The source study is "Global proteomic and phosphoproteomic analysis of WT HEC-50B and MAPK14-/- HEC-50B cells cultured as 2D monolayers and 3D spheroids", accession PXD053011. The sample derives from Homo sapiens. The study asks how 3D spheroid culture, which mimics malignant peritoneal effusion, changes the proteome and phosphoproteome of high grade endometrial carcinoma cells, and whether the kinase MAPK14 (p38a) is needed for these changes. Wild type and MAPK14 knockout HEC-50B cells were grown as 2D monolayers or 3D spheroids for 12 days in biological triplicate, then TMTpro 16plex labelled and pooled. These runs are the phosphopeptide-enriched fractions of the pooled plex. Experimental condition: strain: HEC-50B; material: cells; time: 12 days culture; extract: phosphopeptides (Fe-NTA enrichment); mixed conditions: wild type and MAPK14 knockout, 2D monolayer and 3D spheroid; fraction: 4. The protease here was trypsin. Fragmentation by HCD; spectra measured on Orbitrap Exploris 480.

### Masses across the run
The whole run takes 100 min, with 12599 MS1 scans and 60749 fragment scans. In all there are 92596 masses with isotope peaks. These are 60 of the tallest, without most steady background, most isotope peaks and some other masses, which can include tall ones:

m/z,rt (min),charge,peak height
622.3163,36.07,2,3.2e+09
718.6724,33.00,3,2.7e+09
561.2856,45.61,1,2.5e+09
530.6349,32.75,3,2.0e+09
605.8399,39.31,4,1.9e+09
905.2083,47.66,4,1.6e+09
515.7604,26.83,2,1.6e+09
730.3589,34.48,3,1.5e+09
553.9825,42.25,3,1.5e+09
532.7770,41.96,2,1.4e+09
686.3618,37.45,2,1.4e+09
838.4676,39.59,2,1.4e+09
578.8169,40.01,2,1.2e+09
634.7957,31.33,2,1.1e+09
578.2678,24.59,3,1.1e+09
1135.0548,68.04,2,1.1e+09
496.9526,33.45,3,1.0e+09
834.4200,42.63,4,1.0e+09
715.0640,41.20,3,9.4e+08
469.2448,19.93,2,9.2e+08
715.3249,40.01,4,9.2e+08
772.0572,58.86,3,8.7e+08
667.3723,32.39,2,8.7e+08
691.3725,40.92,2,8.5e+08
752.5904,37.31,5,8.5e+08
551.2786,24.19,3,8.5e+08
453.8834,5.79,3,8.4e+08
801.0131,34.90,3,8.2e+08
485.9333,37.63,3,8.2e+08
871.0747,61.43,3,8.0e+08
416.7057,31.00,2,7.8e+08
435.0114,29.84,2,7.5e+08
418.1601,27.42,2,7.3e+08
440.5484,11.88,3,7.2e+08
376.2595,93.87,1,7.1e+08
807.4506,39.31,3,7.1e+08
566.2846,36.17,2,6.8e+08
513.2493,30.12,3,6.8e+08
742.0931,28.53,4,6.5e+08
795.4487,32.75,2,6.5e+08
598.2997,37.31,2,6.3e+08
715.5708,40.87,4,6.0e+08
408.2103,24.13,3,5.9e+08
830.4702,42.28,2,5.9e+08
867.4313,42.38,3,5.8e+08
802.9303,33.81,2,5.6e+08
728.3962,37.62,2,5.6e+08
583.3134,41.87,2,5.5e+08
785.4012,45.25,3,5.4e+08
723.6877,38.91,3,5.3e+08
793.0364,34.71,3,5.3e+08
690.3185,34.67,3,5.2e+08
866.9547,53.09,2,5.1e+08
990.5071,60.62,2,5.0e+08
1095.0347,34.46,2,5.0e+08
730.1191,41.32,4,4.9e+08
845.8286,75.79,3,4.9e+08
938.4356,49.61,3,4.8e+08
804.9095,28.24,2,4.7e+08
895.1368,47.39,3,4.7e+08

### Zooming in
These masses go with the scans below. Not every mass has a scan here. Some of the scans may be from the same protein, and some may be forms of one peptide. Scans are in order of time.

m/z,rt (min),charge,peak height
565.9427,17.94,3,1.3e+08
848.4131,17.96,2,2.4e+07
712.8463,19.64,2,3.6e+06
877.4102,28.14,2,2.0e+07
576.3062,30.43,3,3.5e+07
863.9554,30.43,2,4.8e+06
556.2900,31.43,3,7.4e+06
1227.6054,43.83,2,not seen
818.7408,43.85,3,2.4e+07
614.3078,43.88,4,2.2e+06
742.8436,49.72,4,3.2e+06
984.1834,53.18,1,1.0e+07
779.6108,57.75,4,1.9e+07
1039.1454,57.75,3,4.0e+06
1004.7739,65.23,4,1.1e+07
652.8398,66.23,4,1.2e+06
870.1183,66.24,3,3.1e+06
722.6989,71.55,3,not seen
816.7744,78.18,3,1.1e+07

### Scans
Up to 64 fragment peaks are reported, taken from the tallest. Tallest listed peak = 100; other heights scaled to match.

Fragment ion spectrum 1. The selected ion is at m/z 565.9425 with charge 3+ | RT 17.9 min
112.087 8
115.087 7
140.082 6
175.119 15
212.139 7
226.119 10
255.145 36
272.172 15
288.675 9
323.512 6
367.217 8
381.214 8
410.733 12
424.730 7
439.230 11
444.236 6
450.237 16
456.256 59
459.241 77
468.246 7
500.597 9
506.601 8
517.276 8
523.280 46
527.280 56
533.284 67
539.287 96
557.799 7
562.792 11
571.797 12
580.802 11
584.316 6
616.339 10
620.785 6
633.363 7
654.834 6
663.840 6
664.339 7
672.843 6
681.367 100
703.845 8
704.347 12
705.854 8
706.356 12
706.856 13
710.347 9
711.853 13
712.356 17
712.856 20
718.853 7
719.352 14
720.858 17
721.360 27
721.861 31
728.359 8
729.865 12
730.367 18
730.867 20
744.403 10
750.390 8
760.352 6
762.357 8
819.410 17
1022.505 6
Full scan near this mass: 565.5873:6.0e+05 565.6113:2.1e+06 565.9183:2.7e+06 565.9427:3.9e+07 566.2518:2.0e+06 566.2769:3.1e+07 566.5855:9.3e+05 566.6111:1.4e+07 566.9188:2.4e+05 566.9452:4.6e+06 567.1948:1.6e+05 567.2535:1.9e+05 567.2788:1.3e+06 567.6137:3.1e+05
Proposed sequence: [TMTpro]-RDGQSS[Phospho]PQPSPR
How sure: 0.98
Also possible: none
Source protein: F-actin-uncapping protein LRRC16A (CARMIL1, Q5VZK9)
Peak labels: y1 (175.119), y2 (272.172), y4 (456.256), y5 (584.316), y6 (681.367), b2^2+ (288.675), b3 (633.363), b4^2+ (381.214), b5^2+ (424.730), b8^2+ (620.785), y2-NH3 (255.145), y4-NH3 (439.230), y6-NH3 (664.339), y7-H3PO4 (750.390), y10-H3PO4 (1022.505), b3-NH3 (616.339), b6-H3PO4^2+ (459.241), b8-H3PO4^2+ (571.797), b10-H3PO4^2+ (663.840), precursor-H3PO4^3+ (533.284), internal PQ (226.119), imm. R-NH3 (112.087)

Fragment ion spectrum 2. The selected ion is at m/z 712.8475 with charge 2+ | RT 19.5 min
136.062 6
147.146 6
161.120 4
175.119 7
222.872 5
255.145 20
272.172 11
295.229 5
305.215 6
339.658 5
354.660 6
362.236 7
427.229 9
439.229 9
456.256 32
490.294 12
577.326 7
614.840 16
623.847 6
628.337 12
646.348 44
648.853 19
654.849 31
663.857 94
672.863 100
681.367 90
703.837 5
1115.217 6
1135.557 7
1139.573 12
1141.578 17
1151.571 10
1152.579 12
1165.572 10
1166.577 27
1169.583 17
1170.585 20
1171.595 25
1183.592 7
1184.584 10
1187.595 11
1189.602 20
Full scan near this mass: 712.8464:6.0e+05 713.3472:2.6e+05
Against scan 1, the neutral mass is about 271.13 Da lighter. Shared peaks include scan 1's y1, y2, y4 and y6. Shifted by that mass: scan 1's b3 to 362.236 (b1 here).
Proposed sequence: [TMTpro]-GQSS[Phospho]PQPSPR
How sure: 0.99
Also possible: none
Source protein: F-actin-uncapping protein LRRC16A (CARMIL1, Q5VZK9)
Peak labels: y1 (175.119), y2 (272.172), y4 (456.256), y6 (681.367), b1 (362.236), b2 (490.294), b3 (577.326), y2-NH3 (255.145), y4-NH3 (439.229), b4-H3PO4 (646.348), precursor-H3PO4^2+ (663.857), precursor-H2O^2+ (703.837), whole tag (305.215)

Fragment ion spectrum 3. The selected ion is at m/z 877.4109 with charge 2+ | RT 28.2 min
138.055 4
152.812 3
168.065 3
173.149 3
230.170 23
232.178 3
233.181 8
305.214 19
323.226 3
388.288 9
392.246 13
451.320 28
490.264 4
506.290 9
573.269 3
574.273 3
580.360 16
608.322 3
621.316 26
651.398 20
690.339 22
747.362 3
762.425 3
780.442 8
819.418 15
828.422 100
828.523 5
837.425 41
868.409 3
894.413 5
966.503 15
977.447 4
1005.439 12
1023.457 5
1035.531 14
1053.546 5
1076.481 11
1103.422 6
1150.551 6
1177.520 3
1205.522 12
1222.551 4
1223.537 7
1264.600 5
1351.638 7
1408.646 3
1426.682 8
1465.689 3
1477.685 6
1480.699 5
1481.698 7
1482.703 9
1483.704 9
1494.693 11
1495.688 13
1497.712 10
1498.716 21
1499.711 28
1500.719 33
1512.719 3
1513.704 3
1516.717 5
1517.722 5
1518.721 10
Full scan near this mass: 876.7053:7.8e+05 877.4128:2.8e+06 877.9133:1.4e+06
Proposed sequence: [TMTpro]-SNDS[Phospho]GEEAEK[TMTpro]
How sure: 0.99
Also possible: none
Source protein: F-actin-uncapping protein LRRC16A (CARMIL1, Q5VZK9)
Peak labels: y1 (451.320), y2 (580.360), y3 (651.398), y4 (780.442), y6 (966.503), b1 (392.246), b2 (506.290), b3 (621.316), b7 (1103.422), y4-H2O (762.425), y7-H3PO4 (1035.531), y8-H3PO4 (1150.551), y9-H3PO4 (1264.600), b4-H3PO4 (690.339), b5-H3PO4 (747.362), b7-H3PO4 (1005.439), b8-H3PO4 (1076.481), b9-H3PO4 (1205.522), precursor-H3PO4^2+ (828.422), precursor-H2O^2+ (868.409), whole tag (305.214)

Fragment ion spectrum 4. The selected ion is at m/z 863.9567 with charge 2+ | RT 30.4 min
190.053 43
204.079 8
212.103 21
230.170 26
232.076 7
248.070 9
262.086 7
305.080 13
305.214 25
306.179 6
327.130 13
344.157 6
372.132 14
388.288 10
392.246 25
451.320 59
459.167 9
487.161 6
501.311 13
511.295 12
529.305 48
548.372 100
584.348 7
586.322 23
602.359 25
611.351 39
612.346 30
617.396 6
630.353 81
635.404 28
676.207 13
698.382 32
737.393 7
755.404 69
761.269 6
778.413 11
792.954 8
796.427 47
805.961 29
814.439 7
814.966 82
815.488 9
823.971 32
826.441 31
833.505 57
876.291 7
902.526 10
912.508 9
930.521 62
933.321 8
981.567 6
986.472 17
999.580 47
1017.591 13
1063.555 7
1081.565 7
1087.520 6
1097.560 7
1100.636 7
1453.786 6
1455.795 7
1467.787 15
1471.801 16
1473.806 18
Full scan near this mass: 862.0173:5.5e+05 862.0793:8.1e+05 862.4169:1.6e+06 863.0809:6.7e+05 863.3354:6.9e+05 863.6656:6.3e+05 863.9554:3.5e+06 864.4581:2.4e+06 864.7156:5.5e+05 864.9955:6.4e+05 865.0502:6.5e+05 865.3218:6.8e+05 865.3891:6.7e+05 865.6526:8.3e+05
Proposed sequence: [TMTpro]-SHTPS[Phospho]PTSPK[TMTpro]
How sure: 0.95
Also possible: none
Source protein: Adenylyl cyclase-associated protein 2 (CAP2, P40123)
Peak labels: y1 (451.320), y2 (548.372), y3 (635.404), y5 (833.505), y7 (1097.560), b1 (392.246), b2 (529.305), b3 (630.353), y3-H2O (617.396), y5-H2O (815.488), y6-H3PO4 (902.526), y7-H3PO4 (999.580), y8-H3PO4 (1100.636), b2-H2O (511.295), b3-H2O (612.346), b5-H3PO4 (796.427), b8-H3PO4 (1081.565), a2 (501.311), a3 (602.359), precursor-H3PO4^2+ (814.966), whole tag (305.214)

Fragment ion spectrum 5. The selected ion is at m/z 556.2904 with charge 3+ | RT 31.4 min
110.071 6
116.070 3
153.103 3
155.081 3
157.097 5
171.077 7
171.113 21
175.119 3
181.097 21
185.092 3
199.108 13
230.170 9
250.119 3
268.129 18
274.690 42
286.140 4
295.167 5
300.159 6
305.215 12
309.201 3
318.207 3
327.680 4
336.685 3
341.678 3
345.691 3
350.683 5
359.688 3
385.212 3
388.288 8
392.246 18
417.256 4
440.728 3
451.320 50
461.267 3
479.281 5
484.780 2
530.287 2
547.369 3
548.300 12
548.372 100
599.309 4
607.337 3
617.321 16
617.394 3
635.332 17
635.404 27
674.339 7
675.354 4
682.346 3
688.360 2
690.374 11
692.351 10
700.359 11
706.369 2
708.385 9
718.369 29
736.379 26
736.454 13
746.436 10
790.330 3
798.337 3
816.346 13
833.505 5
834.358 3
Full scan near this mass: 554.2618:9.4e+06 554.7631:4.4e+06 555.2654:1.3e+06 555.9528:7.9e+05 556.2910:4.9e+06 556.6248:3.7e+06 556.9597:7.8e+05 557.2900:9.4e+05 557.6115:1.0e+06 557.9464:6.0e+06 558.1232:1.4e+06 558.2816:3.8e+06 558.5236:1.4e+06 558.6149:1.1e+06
Proposed sequence: [TMTpro]-SSS[Phospho]STPTSPK[TMTpro]
How sure: 0.75
Also possible: [TMTpro]-SSSS[Phospho]TPTSPK[TMTpro] (prob. 0.15)
The site of the modification is ambiguous.
Source protein: F-actin-uncapping protein LRRC16A (CARMIL1, Q5VZK9)
Peak labels, taking the likeliest candidate: y1 (451.320), y2 (548.372), y2^2+ (274.690), y3 (635.404), y3^2+ (318.207), y4 (736.454), y5 (833.505), y5^2+ (417.256), b1 (392.246), b2 (479.281), b5 (834.358), y3-H2O (617.394), y3-H2O^2+ (309.201), b2-H2O (461.267), b3-H3PO4 (548.300), b4-H3PO4 (635.332), b5-H3PO4 (736.379), b5-H2O (816.346), internal SP-CO (157.097), internal TP-CO (171.113), internal TP-H2O (181.097), internal SP (185.092), internal TP (199.108), internal STP-H2O (268.129), internal STP (286.140), whole tag (305.215)

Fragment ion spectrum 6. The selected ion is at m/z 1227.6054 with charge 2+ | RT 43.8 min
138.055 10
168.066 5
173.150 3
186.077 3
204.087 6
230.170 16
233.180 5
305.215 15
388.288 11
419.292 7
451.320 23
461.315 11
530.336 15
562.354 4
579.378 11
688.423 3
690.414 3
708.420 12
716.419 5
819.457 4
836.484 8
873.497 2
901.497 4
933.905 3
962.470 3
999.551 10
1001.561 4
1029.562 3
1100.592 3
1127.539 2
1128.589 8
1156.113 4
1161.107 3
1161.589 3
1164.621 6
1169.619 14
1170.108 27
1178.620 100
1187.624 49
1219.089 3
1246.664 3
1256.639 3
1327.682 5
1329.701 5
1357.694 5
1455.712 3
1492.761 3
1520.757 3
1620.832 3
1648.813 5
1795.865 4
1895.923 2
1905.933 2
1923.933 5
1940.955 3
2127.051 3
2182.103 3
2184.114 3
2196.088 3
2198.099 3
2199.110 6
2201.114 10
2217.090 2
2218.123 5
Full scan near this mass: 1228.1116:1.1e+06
Proposed sequence: [TMTpro]-RS[Phospho]WGQQAQEYQEQK[TMTpro]
How sure: 0.99
Also possible: none
Source protein: F-actin-uncapping protein LRRC16A (CARMIL1, Q5VZK9)
Peak labels: y1 (451.320), y2 (579.378), y3 (708.420), y4 (836.484), y5 (999.551), y6 (1128.589), y7 (1256.639), y8 (1327.682), y9 (1455.712), b1 (461.315), b6 (1127.539), y2-NH3 (562.354), y3-H2O (690.414), y4-NH3 (819.457), y13-H3PO4 (1895.923), b2-H3PO4 (530.336), b3-H3PO4 (716.419), b5-H3PO4 (901.497), b6-H3PO4 (1029.562), b7-H3PO4 (1100.592), b9-H3PO4 (1357.694), b10-H3PO4 (1520.757), b11-H3PO4 (1648.813), b13-H3PO4 (1905.933), precursor-H3PO4^2+ (1178.620), precursor-NH3^2+ (1219.089), whole tag (305.215)

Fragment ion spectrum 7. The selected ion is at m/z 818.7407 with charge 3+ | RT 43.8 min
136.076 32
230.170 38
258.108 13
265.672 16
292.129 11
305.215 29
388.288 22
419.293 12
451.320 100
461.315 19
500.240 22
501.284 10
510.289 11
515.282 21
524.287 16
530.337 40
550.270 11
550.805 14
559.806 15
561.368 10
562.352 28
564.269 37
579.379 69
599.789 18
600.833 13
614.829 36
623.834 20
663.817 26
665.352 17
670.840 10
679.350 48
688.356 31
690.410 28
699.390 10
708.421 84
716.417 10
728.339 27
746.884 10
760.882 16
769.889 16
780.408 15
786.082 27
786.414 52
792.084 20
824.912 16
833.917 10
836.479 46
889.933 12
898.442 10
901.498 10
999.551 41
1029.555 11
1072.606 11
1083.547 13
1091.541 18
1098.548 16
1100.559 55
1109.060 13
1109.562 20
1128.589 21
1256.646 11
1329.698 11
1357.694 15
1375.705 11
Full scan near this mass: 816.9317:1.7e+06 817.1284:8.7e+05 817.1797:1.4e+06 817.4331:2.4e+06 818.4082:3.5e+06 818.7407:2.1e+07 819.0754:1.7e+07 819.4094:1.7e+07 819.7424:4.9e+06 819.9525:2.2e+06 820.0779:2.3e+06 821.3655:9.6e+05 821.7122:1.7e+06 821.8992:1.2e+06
The same neutral mass as scan 6, at another charge and at about the same time. Shared peaks include scan 6's b1, y1, y2, y3, y4, y5, y6 and y7.
Proposed sequence: [TMTpro]-RS[Phospho]WGQQAQEYQEQK[TMTpro]
How sure: 0.99
Also possible: none
Source protein: F-actin-uncapping protein LRRC16A (CARMIL1, Q5VZK9)
Peak labels: y1 (451.320), y2 (579.379), y3 (708.421), y4 (836.479), y5 (999.551), y6 (1128.589), y7 (1256.646), b1 (461.315), b5^2+ (500.240), b6^2+ (564.269), b7^2+ (599.789), b8^2+ (663.817), b9^2+ (728.339), y2-H2O (561.368), y2-NH3 (562.352), y3-H2O (690.410), b2-H3PO4 (530.337), b2-H3PO4^2+ (265.672), b3-H3PO4 (716.417), b5-H3PO4 (901.498), b6-H3PO4 (1029.555), b6-H3PO4^2+ (515.282), b7-H3PO4^2+ (550.805), b8-H3PO4^2+ (614.829), b9-H3PO4 (1357.694), b9-H3PO4^2+ (679.350), b10-H3PO4^2+ (760.882), b11-H3PO4^2+ (824.912), precursor-H3PO4^3+ (786.082), internal QE (258.108), internal YQ (292.129), imm. Y (136.076), whole tag (305.215), precursor-H3PO4^3+ 13C (786.414)

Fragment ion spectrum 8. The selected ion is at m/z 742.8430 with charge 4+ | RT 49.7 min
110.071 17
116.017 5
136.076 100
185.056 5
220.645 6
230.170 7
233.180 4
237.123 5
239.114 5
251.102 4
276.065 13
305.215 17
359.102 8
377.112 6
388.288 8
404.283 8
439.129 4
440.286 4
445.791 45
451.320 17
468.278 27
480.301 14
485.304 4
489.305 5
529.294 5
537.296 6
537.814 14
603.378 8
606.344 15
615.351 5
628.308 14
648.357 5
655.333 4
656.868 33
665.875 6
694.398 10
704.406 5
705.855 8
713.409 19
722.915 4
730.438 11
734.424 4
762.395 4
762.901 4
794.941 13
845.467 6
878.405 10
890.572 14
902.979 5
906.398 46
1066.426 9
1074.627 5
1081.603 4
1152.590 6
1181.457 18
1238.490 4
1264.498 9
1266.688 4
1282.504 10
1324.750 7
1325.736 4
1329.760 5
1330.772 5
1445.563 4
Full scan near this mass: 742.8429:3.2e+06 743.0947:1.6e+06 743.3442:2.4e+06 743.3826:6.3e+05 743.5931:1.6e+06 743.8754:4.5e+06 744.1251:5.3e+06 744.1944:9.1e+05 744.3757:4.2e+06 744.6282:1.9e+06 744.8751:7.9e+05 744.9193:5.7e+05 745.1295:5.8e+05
Proposed sequence: [TMTpro]-YC[Carbamidomethyl]DYC[Carbamidomethyl]DTYLTHDS[Phospho]PSVRK[TMTpro]
How sure: 0.99
Also possible: none
Source protein: U1 small nuclear ribonucleoprotein C (SNRPC, P09234)
Peak labels: y1 (451.320), y5 (890.572), y5^2+ (445.791), y6^2+ (529.294), y8^2+ (655.333), y9^2+ (705.855), y10^2+ (762.395), b1 (468.278), b2 (628.308), b4 (906.398), b5 (1066.426), b6 (1181.457), b7 (1282.504), b8 (1445.563), y6-H3PO4^2+ (480.301), y7-H3PO4 (1074.627), y7-H3PO4^2+ (537.814), y8-H3PO4^2+ (606.344), y9-H3PO4^2+ (656.868), y10-H3PO4^2+ (713.409), y11-H3PO4^2+ (794.941), y12-H3PO4^2+ (845.467), y13-H3PO4^2+ (902.979), b7-H2O (1264.498), a1 (440.286), a4 (878.405), internal TH (239.114), internal C[Carbamidomethyl]D (276.065), internal C[Carbamidomethyl]DT-H2O (359.102), internal C[Carbamidomethyl]DT (377.112), internal C[Carbamidomethyl]DY (439.129), imm. H (110.071), imm. Y (136.076), whole tag (305.215), y10^2+ 13C (762.901)

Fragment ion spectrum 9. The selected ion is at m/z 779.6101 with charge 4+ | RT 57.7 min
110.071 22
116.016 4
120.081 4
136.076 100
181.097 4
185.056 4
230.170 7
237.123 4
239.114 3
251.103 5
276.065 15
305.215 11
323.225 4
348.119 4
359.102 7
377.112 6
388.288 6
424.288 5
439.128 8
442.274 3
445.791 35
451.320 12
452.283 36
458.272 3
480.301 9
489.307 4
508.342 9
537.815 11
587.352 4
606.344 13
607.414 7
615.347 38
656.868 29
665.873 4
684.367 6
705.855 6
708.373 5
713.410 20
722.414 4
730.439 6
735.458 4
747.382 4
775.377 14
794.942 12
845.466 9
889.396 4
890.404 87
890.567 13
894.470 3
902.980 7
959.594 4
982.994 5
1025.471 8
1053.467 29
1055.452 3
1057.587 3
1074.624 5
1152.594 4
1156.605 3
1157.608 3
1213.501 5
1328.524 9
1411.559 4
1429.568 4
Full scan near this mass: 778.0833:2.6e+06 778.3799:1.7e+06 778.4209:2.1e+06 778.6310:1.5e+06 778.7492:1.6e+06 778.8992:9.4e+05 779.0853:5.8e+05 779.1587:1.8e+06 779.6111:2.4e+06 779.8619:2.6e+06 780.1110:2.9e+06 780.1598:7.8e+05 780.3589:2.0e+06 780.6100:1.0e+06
Against scan 8, the neutral mass is about 147.07 Da heavier. The peaks in common include scan 8's y1, y5, y5^2+ and y9^2+. Shifted by that mass: scan 8's b1 to 615.347 (b2 here), b2 to 775.377 (b3 here), b4 to 1053.467 (b5 here), b5 to 1213.501 (b6 here), b6 to 1328.524 (b7 here).
Proposed sequence: [TMTpro]-FYC[Carbamidomethyl]DYC[Carbamidomethyl]DTYLTHDS[Phospho]PSVRK[TMTpro]
How sure: 0.99
Also possible: none
Source protein: U1 small nuclear ribonucleoprotein C (SNRPC, P09234)
Peak labels: y1 (451.320), y5 (890.567), y5^2+ (445.791), y9^2+ (705.855), b1 (452.283), b2 (615.347), b3 (775.377), b4 (890.404), b5 (1053.467), b6 (1213.501), b7 (1328.524), b8 (1429.568), y6-H3PO4 (959.594), y6-H3PO4^2+ (480.301), y7-H3PO4 (1074.624), y7-H3PO4^2+ (537.815), y8-H3PO4^2+ (606.344), y9-H3PO4^2+ (656.868), y10-H3PO4^2+ (713.410), y11-H3PO4^2+ (794.942), y12-H3PO4^2+ (845.466), y13-H3PO4^2+ (902.980), y14-H3PO4^2+ (982.994), b8-H2O (1411.559), a1 (424.288), a2 (587.352), a3 (747.382), a5 (1025.471), internal TH (239.114), internal C[Carbamidomethyl]D (276.065), internal C[Carbamidomethyl]DT-H2O (359.102), internal C[Carbamidomethyl]DT (377.112), internal YC[Carbamidomethyl]D (439.128), imm. H (110.071), imm. F (120.081), imm. Y (136.076), whole tag (305.215)

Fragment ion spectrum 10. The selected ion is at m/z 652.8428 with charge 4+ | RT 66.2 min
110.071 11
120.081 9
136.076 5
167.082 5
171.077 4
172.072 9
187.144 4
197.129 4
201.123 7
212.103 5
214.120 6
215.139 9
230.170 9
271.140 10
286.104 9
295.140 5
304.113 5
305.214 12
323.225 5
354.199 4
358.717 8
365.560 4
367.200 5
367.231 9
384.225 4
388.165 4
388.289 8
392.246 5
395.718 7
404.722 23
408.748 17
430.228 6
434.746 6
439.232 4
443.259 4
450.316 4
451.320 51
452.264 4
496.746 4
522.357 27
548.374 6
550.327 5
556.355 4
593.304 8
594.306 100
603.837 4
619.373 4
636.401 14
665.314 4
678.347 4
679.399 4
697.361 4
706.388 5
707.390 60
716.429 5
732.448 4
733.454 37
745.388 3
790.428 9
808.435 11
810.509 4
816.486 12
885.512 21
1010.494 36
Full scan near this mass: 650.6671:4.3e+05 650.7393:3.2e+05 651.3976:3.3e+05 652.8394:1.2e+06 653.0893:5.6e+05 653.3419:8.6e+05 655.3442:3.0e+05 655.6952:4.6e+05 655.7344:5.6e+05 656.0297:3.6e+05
Proposed sequence: [TMTpro]-SSDITSDLGNVLTST[Phospho]PNAK[TMTpro]
How sure: 0.98
Also possible: none
Source protein: Isoform 2 of Acyl-CoA-binding domain-containing protein 5 (ACBD5, Q5T8D3-2) (or a close relative)
Peak labels: y1 (451.320), y2 (522.357), y3 (636.401), y4 (733.454), y4^2+ (367.231), b1 (392.246), b3 (594.306), b4 (707.390), b5 (808.435), b7 (1010.494), y3-NH3 (619.373), y4-NH3 (716.429), y4-NH3^2+ (358.717), y5-H3PO4 (816.486), y5-H3PO4^2+ (408.748), y6-H3PO4^2+ (452.264), b5-H2O (790.428), a4 (679.399), internal GN (172.072), internal IT-CO (187.144), internal IT-H2O (197.129), internal PN (212.103), internal NV (214.120), internal IT (215.139), internal GNV (271.140), internal TSD-H2O (286.104), internal TSD (304.113), internal LGNV (384.225), whole tag (305.214)

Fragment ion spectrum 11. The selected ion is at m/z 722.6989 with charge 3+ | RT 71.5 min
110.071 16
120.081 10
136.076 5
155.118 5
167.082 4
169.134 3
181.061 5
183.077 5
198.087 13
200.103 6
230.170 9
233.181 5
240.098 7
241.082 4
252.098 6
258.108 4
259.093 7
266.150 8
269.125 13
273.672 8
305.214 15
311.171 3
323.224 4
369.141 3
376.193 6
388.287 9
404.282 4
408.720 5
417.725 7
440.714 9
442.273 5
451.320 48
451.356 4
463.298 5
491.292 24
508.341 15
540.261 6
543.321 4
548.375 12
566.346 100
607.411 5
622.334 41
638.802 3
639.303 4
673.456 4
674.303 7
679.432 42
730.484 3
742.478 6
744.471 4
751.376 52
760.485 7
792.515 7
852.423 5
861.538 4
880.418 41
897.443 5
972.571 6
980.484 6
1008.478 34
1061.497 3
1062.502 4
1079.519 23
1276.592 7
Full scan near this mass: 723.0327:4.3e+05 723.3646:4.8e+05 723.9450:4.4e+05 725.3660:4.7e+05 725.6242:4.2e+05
Proposed sequence: [TMTpro]-WMEEQAQS[Phospho]LIDK[TMTpro]
How sure: 0.99
Also possible: none
Source protein: U1 small nuclear ribonucleoprotein C (SNRPC, P09234)
Peak labels: y1 (451.320), y2 (566.346), y3 (679.432), y4 (792.515), b1 (491.292), b2 (622.334), b3 (751.376), b4 (880.418), b5 (1008.478), b6 (1079.519), y5-H3PO4 (861.538), b6-H2O (1061.497), b8-H3PO4 (1276.592), a1 (463.298), a4 (852.423), a5 (980.484), internal QA (200.103), internal EQ-H2O (240.098), internal EE-H2O (241.082), internal EQ (258.108), internal EE (259.093), whole tag (305.214), b6-H2O 13C (1062.502)

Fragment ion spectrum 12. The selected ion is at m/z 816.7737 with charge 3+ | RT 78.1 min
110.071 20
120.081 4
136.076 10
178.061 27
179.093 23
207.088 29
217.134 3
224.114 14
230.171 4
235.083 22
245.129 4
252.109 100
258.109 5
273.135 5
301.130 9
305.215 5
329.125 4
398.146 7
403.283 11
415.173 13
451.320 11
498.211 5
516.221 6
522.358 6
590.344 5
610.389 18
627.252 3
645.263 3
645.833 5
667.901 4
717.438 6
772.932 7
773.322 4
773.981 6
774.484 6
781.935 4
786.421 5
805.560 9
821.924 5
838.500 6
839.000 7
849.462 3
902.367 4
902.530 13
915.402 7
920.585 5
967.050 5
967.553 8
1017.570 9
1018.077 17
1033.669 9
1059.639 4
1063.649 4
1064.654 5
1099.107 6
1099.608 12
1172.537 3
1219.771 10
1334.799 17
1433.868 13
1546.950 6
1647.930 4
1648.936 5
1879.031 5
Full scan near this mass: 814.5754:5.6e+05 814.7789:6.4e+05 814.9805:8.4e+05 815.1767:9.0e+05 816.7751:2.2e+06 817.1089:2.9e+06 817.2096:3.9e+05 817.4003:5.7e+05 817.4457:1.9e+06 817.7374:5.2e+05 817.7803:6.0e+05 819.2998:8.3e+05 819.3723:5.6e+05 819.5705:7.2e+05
Proposed sequence: [TMTpro]-DS[Phospho]DLSLGVTINVWGRK[TMTpro]
How sure: 0.50
Also possible: [TMTpro]-DSDLS[Phospho]LGVTINVWGRK[TMTpro] (prob. 0.35)
The site of the modification is ambiguous.
Source protein: EF-hand domain-containing family member C2 (EFHC2, Q5JST6)
Peak labels, taking the likeliest candidate: y1 (451.320), y6 (1063.649), y10 (1433.868), y10^2+ (717.438), y11 (1546.950), y11^2+ (773.981), whole tag (305.215), y11^2+ 13C (774.484)

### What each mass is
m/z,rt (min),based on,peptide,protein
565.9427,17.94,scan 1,[TMTpro]-RDGQSS[Phospho]PQPSPR,CARMIL1
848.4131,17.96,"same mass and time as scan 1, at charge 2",[TMTpro]-RDGQSS[Phospho]PQPSPR,CARMIL1
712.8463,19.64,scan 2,[TMTpro]-GQSS[Phospho]PQPSPR,CARMIL1
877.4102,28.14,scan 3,[TMTpro]-SNDS[Phospho]GEEAEK[TMTpro],CARMIL1
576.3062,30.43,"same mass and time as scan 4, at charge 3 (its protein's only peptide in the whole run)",[TMTpro]-SHTPS[Phospho]PTSPK[TMTpro],CAP2 (rests on one peptide)
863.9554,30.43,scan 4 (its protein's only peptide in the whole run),[TMTpro]-SHTPS[Phospho]PTSPK[TMTpro],CAP2 (rests on one peptide)
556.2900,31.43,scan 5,[TMTpro]-SSS[Phospho]STPTSPK[TMTpro] (site uncertain),CARMIL1
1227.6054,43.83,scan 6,[TMTpro]-RS[Phospho]WGQQAQEYQEQK[TMTpro],CARMIL1
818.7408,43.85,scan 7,[TMTpro]-RS[Phospho]WGQQAQEYQEQK[TMTpro],CARMIL1
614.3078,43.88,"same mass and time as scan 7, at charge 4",[TMTpro]-RS[Phospho]WGQQAQEYQEQK[TMTpro],CARMIL1
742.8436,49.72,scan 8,[TMTpro]-YC[Carbamidomethyl]DYC[Carbamidomethyl]DTYLTHDS[Phospho]PSVRK[TMTpro],SNRPC
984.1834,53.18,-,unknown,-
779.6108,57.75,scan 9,[TMTpro]-FYC[Carbamidomethyl]DYC[Carbamidomethyl]DTYLTHDS[Phospho]PSVRK[TMTpro],SNRPC
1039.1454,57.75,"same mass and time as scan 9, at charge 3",[TMTpro]-FYC[Carbamidomethyl]DYC[Carbamidomethyl]DTYLTHDS[Phospho]PSVRK[TMTpro],SNRPC
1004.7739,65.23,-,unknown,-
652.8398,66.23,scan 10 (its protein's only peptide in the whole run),[TMTpro]-SSDITSDLGNVLTST[Phospho]PNAK[TMTpro],ACBD5 (or a close relative) (rests on one peptide)
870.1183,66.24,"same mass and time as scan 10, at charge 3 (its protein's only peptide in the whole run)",[TMTpro]-SSDITSDLGNVLTST[Phospho]PNAK[TMTpro],ACBD5 (or a close relative) (rests on one peptide)
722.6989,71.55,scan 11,[TMTpro]-WMEEQAQS[Phospho]LIDK[TMTpro],SNRPC
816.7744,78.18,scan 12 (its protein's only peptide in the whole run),[TMTpro]-DS[Phospho]DLSLGVTINVWGRK[TMTpro] (site uncertain),EFHC2 (rests on one peptide)

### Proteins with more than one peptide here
- Scans 1, 2, 3, 5, 6 and 7: 5 peptides of F-actin-uncapping protein LRRC16A (CARMIL1, Q5VZK9). These scans cover residues 1247-1256, 1310-1321, 1330-1343 and 1357-1366 of its 1371 residues.
- Scans 8, 9 and 11: 3 peptides of U1 small nuclear ribonucleoprotein C (SNRPC, P09234). These scans cover residues 4-22 and 41-52 of its 159 residues.